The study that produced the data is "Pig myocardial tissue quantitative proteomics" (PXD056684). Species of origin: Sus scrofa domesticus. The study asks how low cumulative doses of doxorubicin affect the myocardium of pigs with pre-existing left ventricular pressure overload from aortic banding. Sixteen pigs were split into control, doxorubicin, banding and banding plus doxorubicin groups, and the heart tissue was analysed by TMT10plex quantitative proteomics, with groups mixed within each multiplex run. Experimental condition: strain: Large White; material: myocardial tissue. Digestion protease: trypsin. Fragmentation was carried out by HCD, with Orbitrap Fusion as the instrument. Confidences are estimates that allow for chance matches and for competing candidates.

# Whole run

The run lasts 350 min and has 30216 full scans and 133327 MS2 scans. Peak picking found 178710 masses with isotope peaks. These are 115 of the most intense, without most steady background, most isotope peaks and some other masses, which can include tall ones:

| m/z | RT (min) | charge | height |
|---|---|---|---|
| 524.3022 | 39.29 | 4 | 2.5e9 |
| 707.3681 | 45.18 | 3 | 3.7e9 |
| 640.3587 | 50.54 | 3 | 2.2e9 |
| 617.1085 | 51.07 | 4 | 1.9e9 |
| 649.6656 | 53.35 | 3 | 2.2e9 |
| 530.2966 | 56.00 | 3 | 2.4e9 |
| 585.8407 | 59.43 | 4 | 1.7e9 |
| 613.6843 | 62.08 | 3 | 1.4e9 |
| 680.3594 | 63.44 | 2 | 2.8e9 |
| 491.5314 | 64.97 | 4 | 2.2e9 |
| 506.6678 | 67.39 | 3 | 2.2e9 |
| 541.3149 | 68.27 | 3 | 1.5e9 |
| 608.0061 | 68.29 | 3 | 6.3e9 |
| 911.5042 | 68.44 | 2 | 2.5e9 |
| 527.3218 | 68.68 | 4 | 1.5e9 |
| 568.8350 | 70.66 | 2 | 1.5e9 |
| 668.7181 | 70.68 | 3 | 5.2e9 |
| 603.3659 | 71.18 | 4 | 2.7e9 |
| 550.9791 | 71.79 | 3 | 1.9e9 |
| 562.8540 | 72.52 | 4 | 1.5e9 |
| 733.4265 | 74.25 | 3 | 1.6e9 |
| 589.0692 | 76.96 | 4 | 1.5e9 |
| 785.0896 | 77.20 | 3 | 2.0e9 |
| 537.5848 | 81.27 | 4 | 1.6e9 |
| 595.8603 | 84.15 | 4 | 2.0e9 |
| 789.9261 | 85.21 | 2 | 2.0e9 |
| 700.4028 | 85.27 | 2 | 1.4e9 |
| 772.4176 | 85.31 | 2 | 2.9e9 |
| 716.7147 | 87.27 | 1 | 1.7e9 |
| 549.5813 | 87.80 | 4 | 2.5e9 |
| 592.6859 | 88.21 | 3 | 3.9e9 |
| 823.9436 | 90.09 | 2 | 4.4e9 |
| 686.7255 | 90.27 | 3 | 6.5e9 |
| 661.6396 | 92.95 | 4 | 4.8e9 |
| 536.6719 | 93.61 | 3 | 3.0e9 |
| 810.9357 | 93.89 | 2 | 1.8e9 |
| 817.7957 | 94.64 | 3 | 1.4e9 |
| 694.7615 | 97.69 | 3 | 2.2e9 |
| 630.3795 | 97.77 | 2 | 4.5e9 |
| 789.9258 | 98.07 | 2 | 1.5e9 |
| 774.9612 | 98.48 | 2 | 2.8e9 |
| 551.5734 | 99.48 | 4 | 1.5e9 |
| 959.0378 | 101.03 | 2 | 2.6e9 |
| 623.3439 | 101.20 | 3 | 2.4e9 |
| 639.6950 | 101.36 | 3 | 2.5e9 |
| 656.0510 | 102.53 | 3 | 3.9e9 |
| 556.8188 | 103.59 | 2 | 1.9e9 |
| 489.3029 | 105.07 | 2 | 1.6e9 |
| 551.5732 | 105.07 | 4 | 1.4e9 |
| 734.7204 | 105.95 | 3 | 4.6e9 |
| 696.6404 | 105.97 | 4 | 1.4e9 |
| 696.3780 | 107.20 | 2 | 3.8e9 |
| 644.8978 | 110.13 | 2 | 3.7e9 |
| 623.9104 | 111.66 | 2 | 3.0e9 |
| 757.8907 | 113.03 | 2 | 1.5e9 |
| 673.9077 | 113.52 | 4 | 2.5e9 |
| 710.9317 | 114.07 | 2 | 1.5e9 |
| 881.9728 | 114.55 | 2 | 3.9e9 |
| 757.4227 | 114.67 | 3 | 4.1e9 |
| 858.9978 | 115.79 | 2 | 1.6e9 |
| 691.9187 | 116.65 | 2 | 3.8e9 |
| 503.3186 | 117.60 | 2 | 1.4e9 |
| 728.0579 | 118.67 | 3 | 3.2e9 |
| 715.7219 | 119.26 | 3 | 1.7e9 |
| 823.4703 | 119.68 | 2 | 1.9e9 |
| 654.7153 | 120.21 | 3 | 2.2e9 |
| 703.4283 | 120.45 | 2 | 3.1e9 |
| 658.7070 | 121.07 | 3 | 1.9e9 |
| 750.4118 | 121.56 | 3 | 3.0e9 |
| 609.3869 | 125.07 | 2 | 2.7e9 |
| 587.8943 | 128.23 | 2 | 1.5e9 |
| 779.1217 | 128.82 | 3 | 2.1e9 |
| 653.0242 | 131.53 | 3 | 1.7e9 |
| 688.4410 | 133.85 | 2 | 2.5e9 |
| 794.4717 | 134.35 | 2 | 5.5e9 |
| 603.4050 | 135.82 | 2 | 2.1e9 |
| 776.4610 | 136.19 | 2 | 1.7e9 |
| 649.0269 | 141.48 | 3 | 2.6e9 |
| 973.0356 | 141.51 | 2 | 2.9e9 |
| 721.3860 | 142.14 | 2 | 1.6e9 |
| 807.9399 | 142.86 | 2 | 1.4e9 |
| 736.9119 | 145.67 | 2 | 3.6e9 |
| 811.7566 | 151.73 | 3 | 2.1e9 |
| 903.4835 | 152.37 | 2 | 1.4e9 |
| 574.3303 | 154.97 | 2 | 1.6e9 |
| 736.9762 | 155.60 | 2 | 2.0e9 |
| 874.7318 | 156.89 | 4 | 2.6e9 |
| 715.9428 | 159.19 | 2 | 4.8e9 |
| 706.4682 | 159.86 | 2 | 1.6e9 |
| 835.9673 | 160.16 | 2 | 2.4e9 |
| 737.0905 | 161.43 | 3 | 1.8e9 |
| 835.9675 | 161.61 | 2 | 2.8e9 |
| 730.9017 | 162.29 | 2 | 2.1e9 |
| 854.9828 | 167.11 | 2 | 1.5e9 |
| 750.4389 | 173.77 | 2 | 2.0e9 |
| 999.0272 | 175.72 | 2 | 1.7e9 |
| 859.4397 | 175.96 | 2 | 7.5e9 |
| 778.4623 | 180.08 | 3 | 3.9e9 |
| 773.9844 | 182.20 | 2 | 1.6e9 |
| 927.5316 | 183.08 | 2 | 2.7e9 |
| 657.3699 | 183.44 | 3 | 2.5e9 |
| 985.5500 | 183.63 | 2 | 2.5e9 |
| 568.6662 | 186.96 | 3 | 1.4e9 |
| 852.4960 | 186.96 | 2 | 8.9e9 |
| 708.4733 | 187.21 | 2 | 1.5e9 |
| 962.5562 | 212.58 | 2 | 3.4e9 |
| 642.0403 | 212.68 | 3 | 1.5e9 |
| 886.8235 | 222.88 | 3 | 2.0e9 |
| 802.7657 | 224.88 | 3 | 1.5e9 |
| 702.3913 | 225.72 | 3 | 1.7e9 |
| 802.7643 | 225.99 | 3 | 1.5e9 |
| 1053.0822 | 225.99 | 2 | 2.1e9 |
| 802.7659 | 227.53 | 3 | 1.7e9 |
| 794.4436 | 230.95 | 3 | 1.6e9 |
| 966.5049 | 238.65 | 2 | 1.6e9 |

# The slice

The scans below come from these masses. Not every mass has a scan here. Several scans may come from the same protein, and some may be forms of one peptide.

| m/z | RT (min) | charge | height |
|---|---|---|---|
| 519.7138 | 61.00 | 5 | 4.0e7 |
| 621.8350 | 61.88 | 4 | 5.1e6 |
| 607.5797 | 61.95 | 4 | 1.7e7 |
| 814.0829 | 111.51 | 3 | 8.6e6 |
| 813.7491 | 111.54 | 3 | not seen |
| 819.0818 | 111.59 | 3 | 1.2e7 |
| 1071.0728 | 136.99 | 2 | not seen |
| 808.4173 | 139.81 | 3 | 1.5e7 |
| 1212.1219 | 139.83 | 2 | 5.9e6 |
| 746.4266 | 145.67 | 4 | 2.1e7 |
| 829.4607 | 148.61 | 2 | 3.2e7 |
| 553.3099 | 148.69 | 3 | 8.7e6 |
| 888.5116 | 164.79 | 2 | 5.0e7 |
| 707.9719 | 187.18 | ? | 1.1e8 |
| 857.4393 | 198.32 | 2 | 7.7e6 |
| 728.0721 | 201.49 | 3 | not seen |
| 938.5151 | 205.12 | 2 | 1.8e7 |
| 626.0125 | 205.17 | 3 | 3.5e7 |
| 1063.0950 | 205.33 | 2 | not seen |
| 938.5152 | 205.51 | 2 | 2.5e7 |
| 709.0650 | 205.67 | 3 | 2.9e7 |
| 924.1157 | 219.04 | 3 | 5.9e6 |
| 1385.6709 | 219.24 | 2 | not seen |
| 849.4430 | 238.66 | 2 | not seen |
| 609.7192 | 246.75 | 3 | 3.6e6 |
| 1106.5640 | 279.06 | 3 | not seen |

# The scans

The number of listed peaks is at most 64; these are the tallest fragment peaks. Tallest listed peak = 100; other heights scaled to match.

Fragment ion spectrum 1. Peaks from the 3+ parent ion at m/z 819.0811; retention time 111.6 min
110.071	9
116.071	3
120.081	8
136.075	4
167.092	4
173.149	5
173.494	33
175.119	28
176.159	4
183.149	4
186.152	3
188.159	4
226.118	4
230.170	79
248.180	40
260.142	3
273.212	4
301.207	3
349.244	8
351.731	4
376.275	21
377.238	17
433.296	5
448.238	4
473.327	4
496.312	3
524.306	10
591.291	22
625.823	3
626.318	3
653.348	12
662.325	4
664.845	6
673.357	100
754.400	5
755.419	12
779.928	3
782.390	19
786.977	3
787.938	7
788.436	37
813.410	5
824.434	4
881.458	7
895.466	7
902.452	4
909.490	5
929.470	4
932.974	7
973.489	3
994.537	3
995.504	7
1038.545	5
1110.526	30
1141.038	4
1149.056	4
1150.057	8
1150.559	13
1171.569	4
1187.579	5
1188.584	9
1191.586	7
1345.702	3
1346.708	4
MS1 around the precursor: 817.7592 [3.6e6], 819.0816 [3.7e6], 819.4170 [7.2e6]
Peptide: [TMT6plex]-SGSYTVAVM[Oxidation]NVGAPAAGM[Oxidation]NAAVR
Confidence in the match: tentative, 60%
Alternative assignments: another sequence or form (tentative, 40%)
Explained peaks: [(175.119, "y1 +R"), (973.489, "y10"), (824.434, "b6"), (895.466, "b7 +A"), (994.537, "b8 +V"), (909.490, "y10-CH4SO"), (813.410, "prec-NH3(3+)"), (136.075, "imm. Y"), (230.170, "tag ion")]

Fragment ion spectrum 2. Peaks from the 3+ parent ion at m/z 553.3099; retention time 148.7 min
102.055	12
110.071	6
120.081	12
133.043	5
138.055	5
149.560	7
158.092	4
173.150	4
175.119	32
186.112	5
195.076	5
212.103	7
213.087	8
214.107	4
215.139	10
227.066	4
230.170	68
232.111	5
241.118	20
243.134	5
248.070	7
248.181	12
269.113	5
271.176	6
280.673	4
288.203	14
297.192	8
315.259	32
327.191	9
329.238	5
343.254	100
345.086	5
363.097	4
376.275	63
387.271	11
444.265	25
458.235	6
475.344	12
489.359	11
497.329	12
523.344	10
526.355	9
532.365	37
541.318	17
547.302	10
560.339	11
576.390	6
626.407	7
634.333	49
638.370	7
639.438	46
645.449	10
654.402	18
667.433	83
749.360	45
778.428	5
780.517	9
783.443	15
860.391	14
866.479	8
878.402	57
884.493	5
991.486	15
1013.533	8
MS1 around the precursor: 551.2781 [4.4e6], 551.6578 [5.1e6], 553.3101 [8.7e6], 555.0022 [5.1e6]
Peptide: [TMT6plex]-IPGGIIEDSC[Carbamidomethyl]VLR
Confidence in the match: firm, 99%
Alternative assignments: none close
Explained peaks: [(175.119, "y1 +R"), (288.203, "y2 +L"), (387.271, "y3 +V"), (547.302, "y4 +C[Carbamidomethyl]"), (634.333, "y5 +S"), (749.360, "y6 +D"), (878.402, "y7 +E"), (991.486, "y8 +I"), (343.254, "b1 +[TMT6plex]-I"), (497.329, "b3 +PG"), (667.433, "b5 +GI"), (780.517, "b6 +I"), (158.092, "y1-NH3"), (271.176, "y2-NH3"), (860.391, "y7-H2O"), (315.259, "a1"), (639.438, "a5"), (212.103, "int. PGG"), (215.139, "int. IE-CO"), (243.134, "int. IE"), (248.070, "int. SC[Carbamidomethyl]"), (345.086, "int. DSC[Carbamidomethyl]-H2O"), (363.097, "int. DSC[Carbamidomethyl]"), (102.055, "imm. E"), (133.043, "imm. C(cam)"), (230.170, "tag ion")]

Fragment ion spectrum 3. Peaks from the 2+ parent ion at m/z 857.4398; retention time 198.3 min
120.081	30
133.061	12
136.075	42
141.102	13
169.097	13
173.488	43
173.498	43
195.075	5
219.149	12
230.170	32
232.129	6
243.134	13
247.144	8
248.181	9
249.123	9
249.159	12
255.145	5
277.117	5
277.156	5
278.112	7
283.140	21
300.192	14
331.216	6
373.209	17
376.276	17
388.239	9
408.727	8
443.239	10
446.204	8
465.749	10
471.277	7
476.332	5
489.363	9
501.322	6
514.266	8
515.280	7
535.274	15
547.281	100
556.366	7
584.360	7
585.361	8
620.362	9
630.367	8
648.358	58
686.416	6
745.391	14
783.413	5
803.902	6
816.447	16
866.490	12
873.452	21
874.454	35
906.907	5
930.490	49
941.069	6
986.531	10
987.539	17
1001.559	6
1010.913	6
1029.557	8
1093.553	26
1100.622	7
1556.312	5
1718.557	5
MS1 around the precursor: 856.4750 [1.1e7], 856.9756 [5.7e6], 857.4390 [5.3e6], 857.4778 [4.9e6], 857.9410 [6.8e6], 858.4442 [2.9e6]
Peptide: [TMT6plex]-TGM[Oxidation]LPANYIEFVN
Confidence in the match: firm, 99%
Alternative assignments: none close
Explained peaks: [(133.061, "y1 +N"), (232.129, "y2 +V"), (331.216, "b1 +[TMT6plex]-T"), (388.239, "b2 +G"), (535.274, "b3 +M[Oxidation]"), (648.358, "b4 +L"), (816.447, "b6 +PA"), (930.490, "b7 +N"), (1093.553, "b8 +Y"), (471.277, "b3-CH4SO"), (584.360, "b4-CH4SO"), (866.490, "b7-CH4SO"), (1029.557, "b8-CH4SO"), (620.362, "a4"), (283.140, "int. PAN"), (446.204, "int. PANY"), (120.081, "imm. F"), (136.075, "imm. Y"), (230.170, "tag ion")]

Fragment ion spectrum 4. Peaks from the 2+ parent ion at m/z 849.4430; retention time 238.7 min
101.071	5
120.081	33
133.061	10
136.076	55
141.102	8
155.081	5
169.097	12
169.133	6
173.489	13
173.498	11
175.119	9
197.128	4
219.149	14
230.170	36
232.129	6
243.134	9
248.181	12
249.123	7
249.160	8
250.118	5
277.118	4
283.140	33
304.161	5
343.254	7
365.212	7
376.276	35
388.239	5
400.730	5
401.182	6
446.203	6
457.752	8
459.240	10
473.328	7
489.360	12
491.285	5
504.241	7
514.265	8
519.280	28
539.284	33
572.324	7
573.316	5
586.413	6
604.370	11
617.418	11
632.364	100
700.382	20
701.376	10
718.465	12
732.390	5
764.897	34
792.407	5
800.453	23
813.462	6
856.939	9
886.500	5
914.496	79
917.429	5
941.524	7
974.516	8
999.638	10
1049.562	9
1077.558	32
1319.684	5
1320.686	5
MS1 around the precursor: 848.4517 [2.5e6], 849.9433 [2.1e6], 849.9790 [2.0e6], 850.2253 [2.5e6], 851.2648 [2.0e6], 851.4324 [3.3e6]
Compared with scan 3, this peptide measures about 15.99 Da lighter. Shared peaks include scan 3's b2, y1 and y2. Shifted by that mass: scan 3's b3 to 519.280, b4 to 632.364, b6 to 800.453, b7 to 914.496, b8 to 1077.558.
Peptide: [TMT6plex]-TGMLPANYIEFVN
Confidence in the match: firm, 99%
Alternative assignments: none close
Explained peaks: [(133.061, "y1 +N"), (232.129, "y2 +V"), (388.239, "b2 +[TMT6plex]-TG"), (519.280, "b3 +M"), (632.364, "b4 +L"), (800.453, "b6 +PA"), (914.496, "b7 +N"), (1077.558, "b8 +Y"), (1319.684, "b10 +IE"), (491.285, "a3"), (604.370, "a4"), (886.500, "a7"), (1049.562, "a8"), (141.102, "int. PA-CO"), (169.097, "int. PA"), (243.134, "int. IE"), (249.123, "int. EF-CO"), (277.118, "int. EF"), (283.140, "int. PAN"), (446.203, "int. PANY"), (120.081, "imm. F"), (136.076, "imm. Y"), (230.170, "tag ion"), (1320.686, "b10 13C")]

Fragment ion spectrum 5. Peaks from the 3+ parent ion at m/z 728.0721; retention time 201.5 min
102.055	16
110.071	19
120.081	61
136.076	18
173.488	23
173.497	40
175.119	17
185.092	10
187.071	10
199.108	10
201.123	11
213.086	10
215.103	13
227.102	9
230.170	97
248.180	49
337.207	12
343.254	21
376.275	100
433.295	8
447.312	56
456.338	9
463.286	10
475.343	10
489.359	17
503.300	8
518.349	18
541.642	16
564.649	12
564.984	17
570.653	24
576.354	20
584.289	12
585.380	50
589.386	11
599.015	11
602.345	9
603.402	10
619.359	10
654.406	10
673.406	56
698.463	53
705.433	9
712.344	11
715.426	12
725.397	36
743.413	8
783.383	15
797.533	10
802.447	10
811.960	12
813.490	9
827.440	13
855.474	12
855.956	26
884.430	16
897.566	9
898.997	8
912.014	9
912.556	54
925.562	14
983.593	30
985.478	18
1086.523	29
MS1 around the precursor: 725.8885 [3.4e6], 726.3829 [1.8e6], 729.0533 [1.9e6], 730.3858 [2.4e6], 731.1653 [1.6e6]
Peptide: [TMT6plex]-IIEIVDAITTTAQSH[Carbamidomethyl]QR
Confidence in the match: fair, 70%
Alternative assignments: another sequence or form (speculative, 30%)
Explained peaks: [(175.119, "y1 +R"), (584.289, "y4 +SH[Carbamidomethyl]Q"), (712.344, "y5 +Q"), (783.383, "y6 +A"), (884.430, "y7 +T"), (985.478, "y8 +T"), (1086.523, "y9 +T"), (343.254, "b1 +[TMT6plex]-I"), (456.338, "b2 +I"), (585.380, "b3 +E"), (698.463, "b4 +I"), (797.533, "b5 +V"), (912.556, "b6 +D"), (983.593, "b7 +A"), (102.055, "imm. E"), (110.071, "imm. H"), (230.170, "tag ion")]

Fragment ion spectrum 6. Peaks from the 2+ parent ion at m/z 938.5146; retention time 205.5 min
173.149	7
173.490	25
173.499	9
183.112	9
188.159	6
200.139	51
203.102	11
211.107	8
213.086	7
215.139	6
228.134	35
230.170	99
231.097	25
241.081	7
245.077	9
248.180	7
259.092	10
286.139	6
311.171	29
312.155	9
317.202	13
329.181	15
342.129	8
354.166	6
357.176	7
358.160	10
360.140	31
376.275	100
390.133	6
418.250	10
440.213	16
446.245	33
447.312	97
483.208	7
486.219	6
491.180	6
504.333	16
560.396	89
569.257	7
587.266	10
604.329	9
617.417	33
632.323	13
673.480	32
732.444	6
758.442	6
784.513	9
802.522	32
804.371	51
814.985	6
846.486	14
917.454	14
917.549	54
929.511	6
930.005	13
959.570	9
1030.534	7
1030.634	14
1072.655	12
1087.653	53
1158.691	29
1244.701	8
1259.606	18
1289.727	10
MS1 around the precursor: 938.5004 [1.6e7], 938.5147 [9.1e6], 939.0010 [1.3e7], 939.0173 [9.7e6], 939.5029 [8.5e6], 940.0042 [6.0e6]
Peptide: [TMT6plex]-SEWGDLLNDLQK[TMT6plex]
Confidence in the match: firm, 99%
Alternative assignments: none close
Explained peaks: [(376.275, "y1 +K[TMT6plex]"), (504.333, "y2 +Q"), (617.417, "y3 +L"), (732.444, "y4 +D"), (846.486, "y5 +N"), (959.570, "y6 +L"), (1072.655, "y7 +L"), (1244.701, "y9 +GD"), (317.202, "b1 +[TMT6plex]-S"), (446.245, "b2 +E"), (632.323, "b3 +W"), (804.371, "b5 +GD"), (917.454, "b6 +L"), (1030.534, "b7 +L"), (1259.606, "b9 +ND"), (418.250, "a2"), (604.329, "a3"), (929.511, "prec-H2O(2+)"), (930.005, "prec-NH3(2+)"), (286.139, "int. GDL"), (357.176, "int. DLQ"), (230.170, "tag ion")]

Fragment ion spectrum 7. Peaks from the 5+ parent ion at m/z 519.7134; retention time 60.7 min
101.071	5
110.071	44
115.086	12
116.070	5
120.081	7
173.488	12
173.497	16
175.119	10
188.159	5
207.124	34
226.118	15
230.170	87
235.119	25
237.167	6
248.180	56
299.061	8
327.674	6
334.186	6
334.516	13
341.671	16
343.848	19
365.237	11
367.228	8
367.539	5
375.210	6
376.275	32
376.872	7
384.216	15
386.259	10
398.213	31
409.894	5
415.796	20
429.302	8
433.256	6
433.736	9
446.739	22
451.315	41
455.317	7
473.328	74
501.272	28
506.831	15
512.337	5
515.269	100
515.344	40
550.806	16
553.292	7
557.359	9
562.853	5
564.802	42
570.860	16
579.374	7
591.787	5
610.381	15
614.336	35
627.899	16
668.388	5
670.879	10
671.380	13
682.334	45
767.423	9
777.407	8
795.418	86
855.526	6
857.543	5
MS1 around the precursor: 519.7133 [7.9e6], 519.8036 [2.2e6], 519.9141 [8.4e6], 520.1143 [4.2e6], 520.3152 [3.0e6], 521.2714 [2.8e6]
Peptide: [TMT6plex]-HGEEIPHVVLPQQAK[TMT6plex]PK[TMT6plex]
Confidence in the match: fair, 75%
Alternative assignments: another sequence or form (speculative, 25%)
Explained peaks: [(376.275, "y1 +K[TMT6plex]"), (473.328, "y2 +P"), (237.167, "y2(2+)"), (415.796, "y3(2+) +K[TMT6plex]"), (451.315, "y4(2+) +A"), (515.344, "y5(2+) +Q"), (579.374, "y6(2+) +Q"), (627.899, "y7(2+) +P"), (367.228, "b1 +[TMT6plex]-H"), (553.292, "b3 +GE"), (682.334, "b4 +E"), (341.671, "b4(2+)"), (795.418, "b5 +I"), (398.213, "b5(2+)"), (446.739, "b6(2+) +P"), (515.269, "b7(2+) +H"), (343.848, "b7(3+)"), (564.802, "b8(2+) +V"), (376.872, "b8(3+)"), (614.336, "b9(2+) +V"), (409.894, "b9(3+)"), (670.879, "b10(2+) +L"), (455.317, "y2-H2O"), (506.831, "y5-NH3(2+)"), (570.860, "y6-NH3(2+)"), (777.407, "b5-H2O"), (767.423, "a5"), (207.124, "int. PH-CO"), (226.118, "int. PQ"), (235.119, "int. PH"), (334.186, "int. PHV"), (429.302, "int. AK[TMT6plex]"), (433.256, "int. PHVV"), (557.359, "int. QAK[TMT6plex]"), (101.071, "imm. Q"), (110.071, "imm. H"), (230.170, "tag ion"), (671.380, "b10(2+) 13C")]

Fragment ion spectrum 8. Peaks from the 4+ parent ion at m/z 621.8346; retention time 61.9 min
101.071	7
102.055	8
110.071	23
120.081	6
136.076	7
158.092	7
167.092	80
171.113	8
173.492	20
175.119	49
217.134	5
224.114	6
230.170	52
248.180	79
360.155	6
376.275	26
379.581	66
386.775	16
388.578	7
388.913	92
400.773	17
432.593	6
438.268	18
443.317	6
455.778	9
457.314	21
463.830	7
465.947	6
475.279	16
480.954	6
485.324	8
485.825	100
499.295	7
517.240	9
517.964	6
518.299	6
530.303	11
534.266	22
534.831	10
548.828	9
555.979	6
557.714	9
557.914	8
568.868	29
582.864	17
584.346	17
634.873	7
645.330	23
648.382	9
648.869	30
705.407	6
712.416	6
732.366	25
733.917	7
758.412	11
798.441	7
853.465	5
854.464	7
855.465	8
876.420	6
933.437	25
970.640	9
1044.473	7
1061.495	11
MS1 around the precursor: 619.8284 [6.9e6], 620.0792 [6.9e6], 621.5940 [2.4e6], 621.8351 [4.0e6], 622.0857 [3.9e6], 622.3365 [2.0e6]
Peptide: [TMT6plex]-K[TMT6plex]NVLGH[Carbamidomethyl]MQQGGSPTPFDR
Confidence in the match: good, 90%
Alternative assignments: none close
Explained peaks: [(175.119, "y1 +R"), (534.266, "y4 +PFD"), (732.366, "y6 +PT"), (876.420, "y8 +GS"), (933.437, "y9 +G"), (1061.495, "y10 +Q"), (400.773, "b3(2+) +[TMT6plex]-K[TMT6plex]NV"), (457.314, "b4(2+) +L"), (970.640, "b5 +G"), (485.825, "b5(2+)"), (582.864, "b6(2+) +H[Carbamidomethyl]"), (388.913, "b6(3+)"), (648.382, "b7(2+) +M"), (432.593, "b7(3+)"), (712.416, "b8(2+) +Q"), (475.279, "b8(3+)"), (517.964, "b9(3+) +Q"), (555.979, "b11(3+) +GG"), (158.092, "y1-NH3"), (517.240, "y4-NH3"), (1044.473, "y10-NH3"), (171.113, "int. LG"), (360.155, "int. PFD"), (101.071, "imm. Q"), (110.071, "imm. H"), (120.081, "imm. F"), (230.170, "tag ion"), (518.299, "b9(3+) 13C")]

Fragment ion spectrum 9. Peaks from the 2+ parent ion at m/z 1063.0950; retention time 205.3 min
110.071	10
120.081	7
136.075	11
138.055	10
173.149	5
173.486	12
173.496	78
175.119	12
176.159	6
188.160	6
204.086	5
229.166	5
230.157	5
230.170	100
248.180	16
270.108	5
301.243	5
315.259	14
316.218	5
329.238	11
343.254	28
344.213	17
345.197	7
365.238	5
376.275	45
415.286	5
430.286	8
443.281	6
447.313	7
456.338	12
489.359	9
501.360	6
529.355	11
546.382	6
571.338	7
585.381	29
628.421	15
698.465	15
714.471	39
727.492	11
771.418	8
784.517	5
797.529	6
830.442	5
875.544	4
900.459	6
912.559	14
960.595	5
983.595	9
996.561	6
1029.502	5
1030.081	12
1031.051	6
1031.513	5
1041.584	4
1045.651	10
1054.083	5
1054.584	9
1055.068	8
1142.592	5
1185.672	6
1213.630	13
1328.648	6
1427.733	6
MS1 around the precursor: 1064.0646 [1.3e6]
Peptide: [TMT6plex]-IIEIVDAITTTAQSHQR
Confidence in the match: firm, 99%
Alternative assignments: none close
Explained peaks: [(175.119, "y1 +R"), (1029.502, "y9"), (1142.592, "y10 +I"), (1213.630, "y11 +A"), (1328.648, "y12 +D"), (1427.733, "y13 +V"), (343.254, "b1 +[TMT6plex]-I"), (456.338, "b2 +I"), (585.381, "b3 +E"), (698.465, "b4 +I"), (797.529, "b5 +V"), (912.559, "b6 +D"), (983.595, "b7 +A"), (315.259, "a1"), (1054.083, "prec-H2O(2+)"), (1054.584, "prec-NH3(2+)"), (110.071, "imm. H"), (230.170, "tag ion")]
Another precursor seems to contribute: [TMT6plex]-VTVVVGASQDIIPQLK[TMT6plex] (2+, m/z 1063.15): y1 376.275, b2 430.286, y2 489.359, b3 529.355, b4 628.421, y4 714.471, b5 727.492, b6 784.517, b10 1185.672

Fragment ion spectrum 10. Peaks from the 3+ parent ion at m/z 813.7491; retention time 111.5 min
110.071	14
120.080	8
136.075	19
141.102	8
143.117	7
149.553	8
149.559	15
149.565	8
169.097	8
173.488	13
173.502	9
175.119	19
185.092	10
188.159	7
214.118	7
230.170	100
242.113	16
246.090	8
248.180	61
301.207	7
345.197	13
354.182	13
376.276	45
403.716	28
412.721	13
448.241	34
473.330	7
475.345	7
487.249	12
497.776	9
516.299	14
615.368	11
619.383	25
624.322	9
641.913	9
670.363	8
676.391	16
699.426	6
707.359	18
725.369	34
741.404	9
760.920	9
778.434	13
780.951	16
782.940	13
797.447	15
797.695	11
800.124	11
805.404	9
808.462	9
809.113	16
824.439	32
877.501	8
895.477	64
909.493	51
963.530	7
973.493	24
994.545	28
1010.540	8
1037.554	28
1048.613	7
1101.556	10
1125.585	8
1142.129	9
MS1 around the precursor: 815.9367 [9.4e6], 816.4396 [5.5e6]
Peptide: [TMT6plex]-SGSYTVAVMNVGAPAAGM[Oxidation]NAAVR
Confidence in the match: good, 90%
Alternative assignments: none close
Explained peaks: [(175.119, "y1 +R"), (805.404, "y8"), (973.493, "y10 +PA"), (487.249, "y10(2+)"), (1101.556, "y12 +GA"), (624.322, "b4"), (725.369, "b5 +T"), (824.439, "b6 +V"), (895.477, "b7 +A"), (994.545, "b8 +V"), (1125.585, "b9 +M"), (670.363, "y7-CH4SO"), (741.404, "y8-CH4SO"), (909.493, "y10-CH4SO"), (1037.554, "y12-CH4SO"), (707.359, "b5-H2O"), (136.075, "imm. Y"), (230.170, "tag ion")]

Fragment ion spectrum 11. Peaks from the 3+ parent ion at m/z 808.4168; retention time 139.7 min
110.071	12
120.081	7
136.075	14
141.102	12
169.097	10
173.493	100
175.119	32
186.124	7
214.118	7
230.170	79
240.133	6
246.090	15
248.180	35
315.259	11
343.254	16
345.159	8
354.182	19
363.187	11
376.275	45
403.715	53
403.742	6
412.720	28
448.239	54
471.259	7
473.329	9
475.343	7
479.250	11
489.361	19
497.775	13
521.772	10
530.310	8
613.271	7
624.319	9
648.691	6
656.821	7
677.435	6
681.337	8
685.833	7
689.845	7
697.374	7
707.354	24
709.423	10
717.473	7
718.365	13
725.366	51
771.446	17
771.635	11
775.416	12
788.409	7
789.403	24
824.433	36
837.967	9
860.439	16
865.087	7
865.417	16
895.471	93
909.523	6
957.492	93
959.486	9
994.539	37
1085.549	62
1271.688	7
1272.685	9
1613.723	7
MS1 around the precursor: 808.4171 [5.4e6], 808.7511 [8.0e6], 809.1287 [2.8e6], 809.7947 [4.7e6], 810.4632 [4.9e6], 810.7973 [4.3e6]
Relative to scan 10, the neutral mass is about 16.00 Da lighter. Shared peaks include that scan's b4, b5, b6, b7, b8 and y1. Moved by the same mass, divided by the ion's charge: scan 10's y8 to 789.403, y10 to 957.492, y10(2+) to 479.250, y12 to 1085.549.
Peptide: [TMT6plex]-SGSYTVAVMNVGAPAAGMNAAVR
Confidence in the match: firm, 99%
Alternative assignments: none close
Explained peaks: [(175.119, "y1 +R"), (718.365, "y7"), (789.403, "y8 +A"), (860.439, "y9 +A"), (957.492, "y10 +P"), (479.250, "y10(2+)"), (1085.549, "y12 +GA"), (624.319, "b4"), (725.366, "b5 +T"), (824.433, "b6 +V"), (895.471, "b7 +A"), (994.539, "b8 +V"), (707.354, "b5-H2O"), (697.374, "a5"), (240.133, "int. APA"), (345.159, "int. VMN"), (136.075, "imm. Y"), (230.170, "tag ion")]

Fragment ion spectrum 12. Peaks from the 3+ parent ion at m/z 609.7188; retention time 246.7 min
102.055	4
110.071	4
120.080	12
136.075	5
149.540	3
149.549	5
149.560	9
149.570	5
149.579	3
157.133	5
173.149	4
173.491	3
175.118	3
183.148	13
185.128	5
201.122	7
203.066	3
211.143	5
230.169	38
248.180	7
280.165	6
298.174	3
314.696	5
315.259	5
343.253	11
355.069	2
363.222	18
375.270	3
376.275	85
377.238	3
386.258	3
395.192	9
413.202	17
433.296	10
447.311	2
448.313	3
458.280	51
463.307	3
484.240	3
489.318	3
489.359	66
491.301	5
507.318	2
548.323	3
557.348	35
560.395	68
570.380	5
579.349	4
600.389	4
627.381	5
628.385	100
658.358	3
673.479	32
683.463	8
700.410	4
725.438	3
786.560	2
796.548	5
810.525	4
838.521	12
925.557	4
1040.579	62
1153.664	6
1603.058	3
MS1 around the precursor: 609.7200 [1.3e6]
Peptide: [TMT6plex]-LDVAPISDIIAIK[TMT6plex] with an M+1 precursor
Confidence in the match: good, 90%
Alternative assignments: none close
Explained peaks: [(376.275, "y1 +K[TMT6plex]"), (489.359, "y2 +I"), (560.395, "y3 +A"), (673.479, "y4 +I"), (786.560, "y5 +I"), (343.253, "b1 +[TMT6plex]-L"), (458.280, "b2 +D"), (557.348, "b3 +V"), (628.385, "b4 +A"), (725.438, "b5 +P"), (838.521, "b6 +I"), (925.557, "b7 +S"), (1040.579, "b8 +D"), (1153.664, "b9 +I"), (315.259, "a1"), (600.389, "a4"), (810.525, "a6"), (157.133, "int. IA-CO"), (183.148, "int. PI-CO"), (185.128, "int. IA"), (201.122, "int. IS"), (203.066, "int. SD"), (211.143, "int. PI"), (280.165, "int. PIS-H2O"), (298.174, "int. PIS"), (413.202, "int. PISD"), (230.169, "tag ion")]

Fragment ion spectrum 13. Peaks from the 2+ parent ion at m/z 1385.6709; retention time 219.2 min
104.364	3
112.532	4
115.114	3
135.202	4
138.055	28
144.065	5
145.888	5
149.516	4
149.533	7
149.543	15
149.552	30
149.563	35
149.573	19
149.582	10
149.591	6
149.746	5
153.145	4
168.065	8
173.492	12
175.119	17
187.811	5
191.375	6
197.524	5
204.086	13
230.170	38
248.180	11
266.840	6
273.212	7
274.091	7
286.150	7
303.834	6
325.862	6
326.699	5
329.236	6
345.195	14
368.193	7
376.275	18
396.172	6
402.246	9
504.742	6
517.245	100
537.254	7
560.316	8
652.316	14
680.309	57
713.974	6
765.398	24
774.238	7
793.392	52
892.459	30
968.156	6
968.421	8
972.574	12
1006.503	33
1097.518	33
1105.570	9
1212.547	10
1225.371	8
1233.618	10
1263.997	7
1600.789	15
Peptide: [TMT6plex]-DGDYIVNVQPIDDGWMYGTVQR
Confidence in the match: firm, 99%
Alternative assignments: none close
Explained peaks: [(175.119, "y1 +R"), (402.246, "y3 +VQ"), (560.316, "y5 +GT"), (1097.518, "y9"), (1212.547, "y10 +D"), (345.195, "b1 +[TMT6plex]-D"), (517.245, "b3 +GD"), (680.309, "b4 +Y"), (793.392, "b5 +I"), (892.459, "b6 +V"), (1006.503, "b7 +N"), (1105.570, "b8 +V"), (286.150, "y2-NH3"), (652.316, "a4"), (765.398, "a5"), (230.170, "tag ion")]

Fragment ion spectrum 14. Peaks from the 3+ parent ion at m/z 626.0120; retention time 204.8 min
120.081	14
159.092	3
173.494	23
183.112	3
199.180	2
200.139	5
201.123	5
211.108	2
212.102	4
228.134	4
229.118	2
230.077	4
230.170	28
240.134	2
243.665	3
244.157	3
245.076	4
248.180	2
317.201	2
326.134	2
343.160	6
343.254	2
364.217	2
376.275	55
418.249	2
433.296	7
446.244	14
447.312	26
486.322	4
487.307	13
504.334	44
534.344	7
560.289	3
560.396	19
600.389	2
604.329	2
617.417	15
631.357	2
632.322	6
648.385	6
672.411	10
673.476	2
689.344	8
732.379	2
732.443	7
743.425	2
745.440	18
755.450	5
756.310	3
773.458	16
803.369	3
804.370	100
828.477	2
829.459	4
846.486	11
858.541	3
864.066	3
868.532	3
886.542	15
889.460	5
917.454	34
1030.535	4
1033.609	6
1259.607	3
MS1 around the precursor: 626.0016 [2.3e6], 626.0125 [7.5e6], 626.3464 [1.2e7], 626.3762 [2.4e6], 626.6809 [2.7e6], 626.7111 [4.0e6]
Same neutral mass as scan 6, in a different charge state. The peaks in common include scan 6's b6, b7, b9, y1, y2, y3, y4 and y5.
Peptide: [TMT6plex]-SEWGDLLNDLQK[TMT6plex]
Confidence in the match: firm, 99%
Alternative assignments: none close
Explained peaks: [(376.275, "y1 +K[TMT6plex]"), (504.334, "y2 +Q"), (617.417, "y3 +L"), (732.443, "y4 +D"), (846.486, "y5 +N"), (317.201, "b1 +[TMT6plex]-S"), (446.244, "b2 +E"), (632.322, "b3 +W"), (689.344, "b4 +G"), (804.370, "b5 +D"), (917.454, "b6 +L"), (1030.535, "b7 +L"), (1259.607, "b9 +ND"), (486.322, "y2-H2O"), (487.307, "y2-NH3"), (244.157, "y2-NH3(2+)"), (600.389, "y3-NH3"), (828.477, "y5-H2O"), (829.459, "y5-NH3"), (418.249, "a2"), (604.329, "a3"), (889.460, "a6"), (200.139, "int. LN-CO"), (201.123, "int. DL-CO"), (228.134, "int. LN"), (229.118, "int. DL"), (230.077, "int. ND"), (343.160, "int. LND"), (159.092, "imm. W"), (230.170, "tag ion")]
Another precursor seems to contribute: [TMT6plex]-LTLDTIFVPNTGK[TMT6plex] (3+, m/z 626.38): y2 433.296, y3 534.344, y4 648.385, b4 672.411, y5 745.440, b5 773.458, b6 886.542, b7 1033.609

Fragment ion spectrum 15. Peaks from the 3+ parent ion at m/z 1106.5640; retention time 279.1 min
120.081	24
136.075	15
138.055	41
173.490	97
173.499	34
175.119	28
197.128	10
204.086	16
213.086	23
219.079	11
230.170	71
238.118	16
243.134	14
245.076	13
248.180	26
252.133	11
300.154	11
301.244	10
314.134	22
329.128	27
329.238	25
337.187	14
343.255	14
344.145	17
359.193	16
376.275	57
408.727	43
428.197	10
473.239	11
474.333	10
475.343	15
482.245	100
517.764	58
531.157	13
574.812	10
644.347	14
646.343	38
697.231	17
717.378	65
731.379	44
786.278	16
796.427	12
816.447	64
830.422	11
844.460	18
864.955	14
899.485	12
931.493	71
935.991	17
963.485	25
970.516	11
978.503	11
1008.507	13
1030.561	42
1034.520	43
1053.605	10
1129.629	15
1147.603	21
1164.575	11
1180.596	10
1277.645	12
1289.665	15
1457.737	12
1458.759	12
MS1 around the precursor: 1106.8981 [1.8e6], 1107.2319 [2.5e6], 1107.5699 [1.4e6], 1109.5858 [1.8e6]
Peptide: [TMT6plex]-MGVEAVM[Oxidation]ALLEGTPDTPAC[Carbamidomethyl]VVSLSGNQAVR
Confidence in the match: firm, 99%
Alternative assignments: none close
Explained peaks: [(175.119, "y1 +R"), (644.347, "y6"), (731.379, "y7 +S"), (844.460, "y8 +L"), (931.493, "y9 +S"), (1030.561, "y10 +V"), (1129.629, "y11 +V"), (1289.665, "y12 +C[Carbamidomethyl]"), (646.343, "b4"), (717.378, "b5 +A"), (816.447, "b6 +V"), (963.485, "b7 +M[Oxidation]"), (1034.520, "b8 +A"), (1147.603, "b9 +L"), (899.485, "b7-CH4SO"), (970.516, "b8-CH4SO"), (300.154, "int. VEA"), (314.134, "int. TPD"), (329.128, "int. PAC[Carbamidomethyl]"), (428.197, "int. PAC[Carbamidomethyl]V"), (230.170, "tag ion")]

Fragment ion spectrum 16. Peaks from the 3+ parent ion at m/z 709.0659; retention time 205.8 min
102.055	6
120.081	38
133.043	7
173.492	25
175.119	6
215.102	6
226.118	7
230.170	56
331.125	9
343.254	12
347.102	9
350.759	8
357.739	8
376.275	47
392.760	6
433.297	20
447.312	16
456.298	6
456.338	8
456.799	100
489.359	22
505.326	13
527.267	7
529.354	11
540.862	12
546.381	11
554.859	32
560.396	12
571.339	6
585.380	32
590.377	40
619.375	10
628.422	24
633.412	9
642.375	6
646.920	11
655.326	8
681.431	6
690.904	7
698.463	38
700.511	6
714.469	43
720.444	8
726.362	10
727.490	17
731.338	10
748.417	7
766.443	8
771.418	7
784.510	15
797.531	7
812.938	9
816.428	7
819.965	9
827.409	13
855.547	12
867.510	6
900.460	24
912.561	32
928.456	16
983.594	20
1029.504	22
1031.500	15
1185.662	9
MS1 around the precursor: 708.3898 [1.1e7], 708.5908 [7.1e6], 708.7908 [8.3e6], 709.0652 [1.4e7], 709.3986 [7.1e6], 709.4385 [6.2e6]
Same neutral mass as scan 9, at another charge and at about the same time. Recurring here: scan 9's b2, b3, b4, b5, b6, b7, y1 and y9.
Peptide: [TMT6plex]-IIEIVDAITTTAQSHQR
Confidence in the match: firm, 99%
Alternative assignments: none close
Explained peaks: [(175.119, "y1 +R"), (527.267, "y4 +SHQ"), (655.326, "y5 +Q"), (726.362, "y6 +A"), (827.409, "y7 +T"), (928.456, "y8 +T"), (1029.504, "y9 +T"), (343.254, "b1 +[TMT6plex]-I"), (456.338, "b2 +I"), (585.380, "b3 +E"), (698.463, "b4 +I"), (797.531, "b5 +V"), (912.561, "b6 +D"), (983.594, "b7 +A"), (102.055, "imm. E"), (230.170, "tag ion")]

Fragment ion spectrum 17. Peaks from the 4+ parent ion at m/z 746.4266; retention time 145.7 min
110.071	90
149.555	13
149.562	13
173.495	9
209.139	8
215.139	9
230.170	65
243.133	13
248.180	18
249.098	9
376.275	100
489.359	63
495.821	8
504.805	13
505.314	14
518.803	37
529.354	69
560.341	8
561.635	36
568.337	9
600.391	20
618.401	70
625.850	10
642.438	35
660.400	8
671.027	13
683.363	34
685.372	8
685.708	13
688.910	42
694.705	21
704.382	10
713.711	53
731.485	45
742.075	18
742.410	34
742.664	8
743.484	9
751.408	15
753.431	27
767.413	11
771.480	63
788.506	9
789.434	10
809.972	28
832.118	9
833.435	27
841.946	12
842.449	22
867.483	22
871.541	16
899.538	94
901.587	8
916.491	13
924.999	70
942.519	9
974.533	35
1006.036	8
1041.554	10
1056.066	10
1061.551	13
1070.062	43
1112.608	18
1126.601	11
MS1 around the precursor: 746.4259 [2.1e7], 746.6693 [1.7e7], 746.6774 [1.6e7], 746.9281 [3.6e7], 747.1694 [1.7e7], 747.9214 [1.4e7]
Peptide: [TMT6plex]-IVSRPEELREEDIGTGAGLLEIK[TMT6plex]
Confidence in the match: good, 90%
Alternative assignments: none close
Explained peaks: [(376.275, "y1 +K[TMT6plex]"), (489.359, "y2 +I"), (618.401, "y3 +E"), (731.485, "y4 +L"), (901.587, "y6 +GL"), (529.354, "b3 +[TMT6plex]-IVS"), (841.946, "b12(2+)"), (561.635, "b12(3+)"), (1006.036, "b16(2+)"), (671.027, "b16(3+)"), (1041.554, "b17(2+) +A"), (694.705, "b17(3+)"), (1070.062, "b18(2+) +G"), (713.711, "b18(3+)"), (1126.601, "b19(2+) +L"), (751.408, "b19(3+)"), (832.118, "b21(3+) +LE"), (600.391, "y3-H2O"), (568.337, "b8-H2O(2+)"), (833.435, "b12-NH3(2+)"), (1061.551, "b18-NH3(2+)"), (230.170, "tag ion"), (842.449, "b12(2+) 13C")]

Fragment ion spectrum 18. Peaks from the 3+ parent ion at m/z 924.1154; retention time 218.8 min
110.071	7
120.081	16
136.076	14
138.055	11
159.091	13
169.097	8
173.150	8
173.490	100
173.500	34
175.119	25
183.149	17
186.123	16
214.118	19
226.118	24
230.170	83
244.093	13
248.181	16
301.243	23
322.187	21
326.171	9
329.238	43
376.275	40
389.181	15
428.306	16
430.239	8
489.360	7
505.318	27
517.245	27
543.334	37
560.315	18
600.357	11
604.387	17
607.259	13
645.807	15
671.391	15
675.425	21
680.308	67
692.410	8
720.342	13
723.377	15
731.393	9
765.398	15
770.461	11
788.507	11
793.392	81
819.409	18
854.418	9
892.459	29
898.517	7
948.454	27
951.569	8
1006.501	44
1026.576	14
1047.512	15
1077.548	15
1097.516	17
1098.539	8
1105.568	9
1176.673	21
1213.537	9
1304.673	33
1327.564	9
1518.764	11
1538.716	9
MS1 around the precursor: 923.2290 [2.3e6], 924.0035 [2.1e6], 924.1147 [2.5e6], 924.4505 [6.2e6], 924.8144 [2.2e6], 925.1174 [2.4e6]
Same neutral mass as scan 13, at another charge and at about the same time. Recurring here: that scan's b4, b5, b6, b7, b8, y1, y5 and y9.
Peptide: [TMT6plex]-DGDYIVNVQPIDDGWMYGTVQR
Confidence in the match: firm, 99%
Alternative assignments: none close
Explained peaks: [(175.119, "y1 +R"), (560.315, "y5"), (723.377, "y6 +Y"), (854.418, "y7 +M"), (1097.516, "y9 +GW"), (1327.564, "y11 +DD"), (517.245, "b3 +[TMT6plex]-DGD"), (680.308, "b4 +Y"), (793.392, "b5 +I"), (892.459, "b6 +V"), (1006.501, "b7 +N"), (1105.568, "b8 +V"), (765.398, "a5"), (326.171, "int. PID"), (136.076, "imm. Y"), (159.091, "imm. W"), (230.170, "tag ion")]

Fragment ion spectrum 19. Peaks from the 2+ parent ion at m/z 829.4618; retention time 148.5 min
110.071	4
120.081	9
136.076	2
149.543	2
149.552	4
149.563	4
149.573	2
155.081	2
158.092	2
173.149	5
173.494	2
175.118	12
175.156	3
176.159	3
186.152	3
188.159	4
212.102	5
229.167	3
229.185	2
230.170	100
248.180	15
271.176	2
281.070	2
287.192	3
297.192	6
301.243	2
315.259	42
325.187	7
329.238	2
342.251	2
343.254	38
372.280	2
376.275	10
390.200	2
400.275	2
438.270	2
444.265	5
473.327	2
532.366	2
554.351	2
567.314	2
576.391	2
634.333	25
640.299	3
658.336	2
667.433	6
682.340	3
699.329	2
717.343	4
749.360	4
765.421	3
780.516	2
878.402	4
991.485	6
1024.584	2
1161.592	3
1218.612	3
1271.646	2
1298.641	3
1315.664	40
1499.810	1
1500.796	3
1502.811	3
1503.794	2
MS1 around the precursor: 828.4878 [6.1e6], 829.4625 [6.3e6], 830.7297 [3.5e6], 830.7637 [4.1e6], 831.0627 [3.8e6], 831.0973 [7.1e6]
Same neutral mass as scan 2, in a different charge state and at about the same time. Shared peaks include scan 2's b1, b5, b6, y1, y5, y6, y7 and y8.
Peptide: [TMT6plex]-IPGGIIEDSC[Carbamidomethyl]VLR
Confidence in the match: firm, 99%
Alternative assignments: none close
Explained peaks: [(175.118, "y1 +R"), (634.333, "y5"), (749.360, "y6 +D"), (878.402, "y7 +E"), (991.485, "y8 +I"), (1161.592, "y10 +GI"), (1218.612, "y11 +G"), (1315.664, "y12 +P"), (658.336, "y12(2+)"), (343.254, "b1 +[TMT6plex]-I"), (554.351, "b4 +PGG"), (667.433, "b5 +I"), (780.516, "b6 +I"), (1024.584, "b8 +ED"), (1271.646, "b10 +SC[Carbamidomethyl]"), (158.092, "y1-NH3"), (271.176, "y2-NH3"), (1298.641, "y12-NH3"), (315.259, "a1"), (155.081, "int. PG"), (212.102, "int. PGG"), (325.187, "int. PGGI"), (438.270, "int. PGGII"), (567.314, "int. PGGIIE"), (230.170, "tag ion")]

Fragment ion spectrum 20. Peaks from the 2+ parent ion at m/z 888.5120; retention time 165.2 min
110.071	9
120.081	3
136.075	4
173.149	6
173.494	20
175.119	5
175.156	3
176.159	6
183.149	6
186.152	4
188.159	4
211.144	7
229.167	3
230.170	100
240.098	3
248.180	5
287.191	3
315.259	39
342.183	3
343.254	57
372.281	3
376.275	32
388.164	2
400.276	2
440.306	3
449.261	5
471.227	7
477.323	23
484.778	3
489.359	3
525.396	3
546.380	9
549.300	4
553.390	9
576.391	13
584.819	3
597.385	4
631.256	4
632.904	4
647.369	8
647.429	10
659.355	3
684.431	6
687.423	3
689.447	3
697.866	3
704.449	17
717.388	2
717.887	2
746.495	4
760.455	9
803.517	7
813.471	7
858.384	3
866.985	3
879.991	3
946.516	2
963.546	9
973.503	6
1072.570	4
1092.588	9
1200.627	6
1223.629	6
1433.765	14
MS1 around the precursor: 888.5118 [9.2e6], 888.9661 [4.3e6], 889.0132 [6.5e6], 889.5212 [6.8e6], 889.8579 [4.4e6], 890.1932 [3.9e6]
Peptide: [TMT6plex]-LPLMEC[Carbamidomethyl]VQVTK[TMT6plex]
Confidence in the match: firm, 99%
Alternative assignments: none close
Explained peaks: [(376.275, "y1 +K[TMT6plex]"), (477.323, "y2 +T"), (576.391, "y3 +V"), (704.449, "y4 +Q"), (803.517, "y5 +V"), (963.546, "y6 +C[Carbamidomethyl]"), (1092.588, "y7 +E"), (1223.629, "y8 +M"), (1433.765, "y10 +PL"), (717.388, "y10(2+)"), (343.254, "b1 +[TMT6plex]-L"), (440.306, "b2 +P"), (553.390, "b3 +L"), (684.431, "b4 +M"), (813.471, "b5 +E"), (973.503, "b6 +C[Carbamidomethyl]"), (1072.570, "b7 +V"), (1200.627, "b8 +Q"), (687.423, "y4-NH3"), (946.516, "y6-NH3"), (315.259, "a1"), (525.396, "a3"), (879.991, "prec-NH3(2+)"), (183.149, "int. PL-CO"), (211.144, "int. PL"), (342.183, "int. PLM"), (388.164, "int. C[Carbamidomethyl]VQ"), (471.227, "int. PLME"), (631.256, "int. PLMEC[Carbamidomethyl]"), (230.170, "tag ion"), (717.887, "y10(2+) 13C")]

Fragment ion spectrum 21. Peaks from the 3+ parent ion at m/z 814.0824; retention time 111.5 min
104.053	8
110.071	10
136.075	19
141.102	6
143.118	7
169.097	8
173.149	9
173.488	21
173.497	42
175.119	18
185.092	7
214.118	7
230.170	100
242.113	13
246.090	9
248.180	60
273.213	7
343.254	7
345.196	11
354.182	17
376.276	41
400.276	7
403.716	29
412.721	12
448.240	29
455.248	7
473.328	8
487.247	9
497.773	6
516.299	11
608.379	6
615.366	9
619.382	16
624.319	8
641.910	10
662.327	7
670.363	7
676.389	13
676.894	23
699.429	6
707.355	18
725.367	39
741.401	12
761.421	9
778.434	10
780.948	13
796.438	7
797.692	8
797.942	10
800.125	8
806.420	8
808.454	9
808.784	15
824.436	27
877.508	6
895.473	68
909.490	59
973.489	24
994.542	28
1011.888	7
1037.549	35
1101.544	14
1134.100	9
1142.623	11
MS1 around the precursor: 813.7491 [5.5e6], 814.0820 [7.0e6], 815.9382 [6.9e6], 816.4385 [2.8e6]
Peptide: [TMT6plex]-SGSYTVAVMNVGAPAAGM[Oxidation]NAAVR with an M+1 precursor
Confidence in the match: fair, 80%
Alternative assignments: [TMT6plex]-SGSYTVAVMNVGAP[Oxidation]AAGMNAAVR with an M+1 precursor (speculative, 10%)
The site of the modification is ambiguous.
Explained peaks (best match): [(175.119, "y1 +R"), (973.489, "y10"), (487.247, "y10(2+)"), (1101.544, "y12 +GA"), (624.319, "b4"), (725.367, "b5 +T"), (824.436, "b6 +V"), (895.473, "b7 +A"), (994.542, "b8 +V"), (670.363, "y7-CH4SO"), (741.401, "y8-CH4SO"), (909.490, "y10-CH4SO"), (455.248, "y10-CH4SO(2+)"), (1037.549, "y12-CH4SO"), (707.355, "b5-H2O"), (806.420, "b6-H2O"), (796.438, "a6"), (104.053, "imm. M"), (136.075, "imm. Y"), (230.170, "tag ion")]

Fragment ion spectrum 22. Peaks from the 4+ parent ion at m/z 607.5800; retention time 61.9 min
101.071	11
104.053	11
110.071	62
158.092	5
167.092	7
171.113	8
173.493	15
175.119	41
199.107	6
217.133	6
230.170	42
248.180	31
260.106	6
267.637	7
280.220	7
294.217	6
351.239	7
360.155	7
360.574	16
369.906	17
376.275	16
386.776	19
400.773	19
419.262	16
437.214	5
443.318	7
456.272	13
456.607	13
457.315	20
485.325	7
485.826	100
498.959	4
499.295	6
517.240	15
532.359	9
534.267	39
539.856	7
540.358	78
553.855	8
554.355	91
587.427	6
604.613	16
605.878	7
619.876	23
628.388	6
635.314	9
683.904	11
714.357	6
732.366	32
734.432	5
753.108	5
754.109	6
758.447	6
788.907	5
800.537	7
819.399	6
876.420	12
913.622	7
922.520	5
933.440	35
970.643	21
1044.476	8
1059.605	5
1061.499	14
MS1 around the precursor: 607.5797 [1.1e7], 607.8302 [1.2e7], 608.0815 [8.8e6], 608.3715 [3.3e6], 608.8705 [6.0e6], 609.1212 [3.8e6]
Against scan 8, this peptide measures about 57.02 Da lighter. Shared peaks include that scan's b5, b5(2+), y1, y4, y6, y8, y9 and y10. Shifted by that mass, divided by the ion's charge: that scan's b6(2+) to 554.355, b6(3+) to 369.906, b7(2+) to 619.876, b8(2+) to 683.904, b8(3+) to 456.272.
Peptide: [TMT6plex]-K[TMT6plex]NVLGHMQQGGSPTPFDR
Confidence in the match: firm, 99%
Alternative assignments: none close
Explained peaks: [(175.119, "y1 +R"), (437.214, "y3 +FD"), (534.267, "y4 +P"), (267.637, "y4(2+)"), (635.314, "y5 +T"), (732.366, "y6 +P"), (819.399, "y7 +S"), (876.420, "y8 +G"), (933.440, "y9 +G"), (1061.499, "y10 +Q"), (587.427, "b1 +[TMT6plex]-K[TMT6plex]"), (294.217, "b1(2+)"), (351.239, "b2(2+) +N"), (800.537, "b3 +V"), (400.773, "b3(2+)"), (913.622, "b4 +L"), (457.315, "b4(2+)"), (970.643, "b5 +G"), (485.826, "b5(2+)"), (554.355, "b6(2+) +H"), (369.906, "b6(3+)"), (619.876, "b7(2+) +M"), (683.904, "b8(2+) +Q"), (456.272, "b8(3+)"), (498.959, "b9(3+) +Q"), (158.092, "y1-NH3"), (517.240, "y4-NH3"), (714.357, "y6-H2O"), (1044.476, "y10-NH3"), (171.113, "int. LG"), (199.107, "int. PT"), (260.106, "int. MQ"), (360.155, "int. PFD"), (101.071, "imm. Q"), (104.053, "imm. M"), (110.071, "imm. H"), (230.170, "tag ion"), (456.607, "b8(3+) 13C"), (499.295, "b9(3+) 13C")]

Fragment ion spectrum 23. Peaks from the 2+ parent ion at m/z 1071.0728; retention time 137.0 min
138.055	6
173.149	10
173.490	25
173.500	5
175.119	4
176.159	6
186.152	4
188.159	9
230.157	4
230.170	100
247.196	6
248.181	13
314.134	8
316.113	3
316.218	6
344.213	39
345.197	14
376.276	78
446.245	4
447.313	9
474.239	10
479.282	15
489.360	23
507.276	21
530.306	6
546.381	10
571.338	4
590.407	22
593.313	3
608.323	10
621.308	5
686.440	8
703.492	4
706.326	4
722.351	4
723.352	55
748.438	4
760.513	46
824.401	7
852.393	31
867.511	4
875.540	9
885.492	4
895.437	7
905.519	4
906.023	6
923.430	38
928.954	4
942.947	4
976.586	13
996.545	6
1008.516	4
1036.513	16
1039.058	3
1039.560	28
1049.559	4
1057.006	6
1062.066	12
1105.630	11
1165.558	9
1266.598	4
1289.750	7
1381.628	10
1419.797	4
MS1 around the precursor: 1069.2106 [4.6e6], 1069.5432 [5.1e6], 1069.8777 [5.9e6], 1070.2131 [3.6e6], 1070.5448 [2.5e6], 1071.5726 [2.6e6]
Peptide: [TMT6plex]-NYTDEAIETDGLTIK[TMT6plex]
Confidence in the match: firm, 99%
Alternative assignments: none close
Explained peaks: [(376.276, "y1 +K[TMT6plex]"), (489.360, "y2 +I"), (590.407, "y3 +T"), (703.492, "y4 +L"), (760.513, "y5 +G"), (875.540, "y6 +D"), (976.586, "y7 +T"), (1105.630, "y8 +E"), (1289.750, "y10 +AI"), (344.213, "b1 +[TMT6plex]-N"), (507.276, "b2 +Y"), (608.323, "b3 +T"), (723.352, "b4 +D"), (852.393, "b5 +E"), (923.430, "b6 +A"), (1036.513, "b7 +I"), (1165.558, "b8 +E"), (1266.598, "b9 +T"), (1381.628, "b10 +D"), (706.326, "b4-NH3"), (316.218, "a1"), (479.282, "a2"), (824.401, "a5"), (895.437, "a6"), (1008.516, "a7"), (1062.066, "prec-H2O(2+)"), (316.113, "int. DEA"), (230.170, "tag ion")]

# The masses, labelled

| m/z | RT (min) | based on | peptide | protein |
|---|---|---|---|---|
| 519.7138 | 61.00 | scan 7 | [TMT6plex]-HGEEIPHVVLPQQAK[TMT6plex]PK[TMT6plex] (uncertain) | - |
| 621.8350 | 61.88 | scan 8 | [TMT6plex]-K[TMT6plex]NVLGH[Carbamidomethyl]MQQGGSPTPFDR | a variant or close relative of PFKM |
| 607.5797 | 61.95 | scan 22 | [TMT6plex]-K[TMT6plex]NVLGHMQQGGSPTPFDR | a variant or close relative of PFKM |
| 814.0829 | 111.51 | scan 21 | [TMT6plex]-SGSYTVAVMNVGAPAAGM[Oxidation]NAAVR with an M+1 precursor (site uncertain) | a variant or close relative of PFKM |
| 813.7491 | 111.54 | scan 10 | [TMT6plex]-SGSYTVAVMNVGAPAAGM[Oxidation]NAAVR | a variant or close relative of PFKM |
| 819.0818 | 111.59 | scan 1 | [TMT6plex]-SGSYTVAVM[Oxidation]NVGAPAAGM[Oxidation]NAAVR (uncertain) | a variant or close relative of PFKM, if the peptide is right |
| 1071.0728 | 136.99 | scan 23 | [TMT6plex]-NYTDEAIETDGLTIK[TMT6plex] | PSMA7 |
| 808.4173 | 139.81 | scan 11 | [TMT6plex]-SGSYTVAVMNVGAPAAGMNAAVR | a variant or close relative of PFKM |
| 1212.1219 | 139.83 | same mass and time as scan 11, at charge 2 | [TMT6plex]-SGSYTVAVMNVGAPAAGMNAAVR | a variant or close relative of PFKM |
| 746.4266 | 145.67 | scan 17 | [TMT6plex]-IVSRPEELREEDIGTGAGLLEIK[TMT6plex] | T-complex protein 1 subunit gamma (A0A480WDC3) |
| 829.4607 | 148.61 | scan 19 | [TMT6plex]-IPGGIIEDSC[Carbamidomethyl]VLR | T-complex protein 1 subunit gamma (A0A480WDC3) |
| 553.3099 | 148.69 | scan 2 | [TMT6plex]-IPGGIIEDSC[Carbamidomethyl]VLR | T-complex protein 1 subunit gamma (A0A480WDC3) |
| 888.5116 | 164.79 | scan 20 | [TMT6plex]-LPLMEC[Carbamidomethyl]VQVTK[TMT6plex] | PFKM |
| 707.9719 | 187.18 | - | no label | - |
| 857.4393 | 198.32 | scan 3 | [TMT6plex]-TGM[Oxidation]LPANYIEFVN | Nebulette isoform 1 (A0A480EV78) |
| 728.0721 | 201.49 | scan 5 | [TMT6plex]-IIEIVDAITTTAQSH[Carbamidomethyl]QR (uncertain) | PFKM, if the peptide is right |
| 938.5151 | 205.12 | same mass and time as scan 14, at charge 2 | [TMT6plex]-SEWGDLLNDLQK[TMT6plex] | PFKM |
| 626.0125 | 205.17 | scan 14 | [TMT6plex]-SEWGDLLNDLQK[TMT6plex] | PFKM |
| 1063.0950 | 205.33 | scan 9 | [TMT6plex]-IIEIVDAITTTAQSHQR | PFKM |
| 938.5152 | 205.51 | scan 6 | [TMT6plex]-SEWGDLLNDLQK[TMT6plex] | PFKM |
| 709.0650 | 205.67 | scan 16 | [TMT6plex]-IIEIVDAITTTAQSHQR | PFKM |
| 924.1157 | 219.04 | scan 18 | [TMT6plex]-DGDYIVNVQPIDDGWMYGTVQR | Nebulette isoform 1 (A0A480EV78) |
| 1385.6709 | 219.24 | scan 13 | [TMT6plex]-DGDYIVNVQPIDDGWMYGTVQR | Nebulette isoform 1 (A0A480EV78) |
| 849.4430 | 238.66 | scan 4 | [TMT6plex]-TGMLPANYIEFVN | Nebulette isoform 1 (A0A480EV78) |
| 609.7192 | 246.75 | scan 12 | [TMT6plex]-LDVAPISDIIAIK[TMT6plex] with an M+1 precursor | Electron transfer flavoprotein subunit alpha (A0A480V4D8) |
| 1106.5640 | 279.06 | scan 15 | [TMT6plex]-MGVEAVM[Oxidation]ALLEGTPDTPAC[Carbamidomethyl]VVSLSGNQAVR | PFKM |

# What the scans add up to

- Scans 2, 17 and 19: 2 peptides of T-complex protein 1 subunit gamma (A0A480WDC3). These scans cover residues 204-216 and 331-353 of its 534 residues.
- Scans 3, 4, 13 and 18: 2 peptides of Nebulette isoform 1 (A0A480EV78). These scans cover residues 976-997 and 1001-1013 of its 1013 residues.
- Scans 6, 8, 9, 10, 11, 14, 15, 16, 20, 21 and 22: 6 peptides of ATP-dependent 6-phosphofructokinase, muscle type (PFKM, Q2HYU2) or of its close relatives. Scans 1 and 5 may belong here too.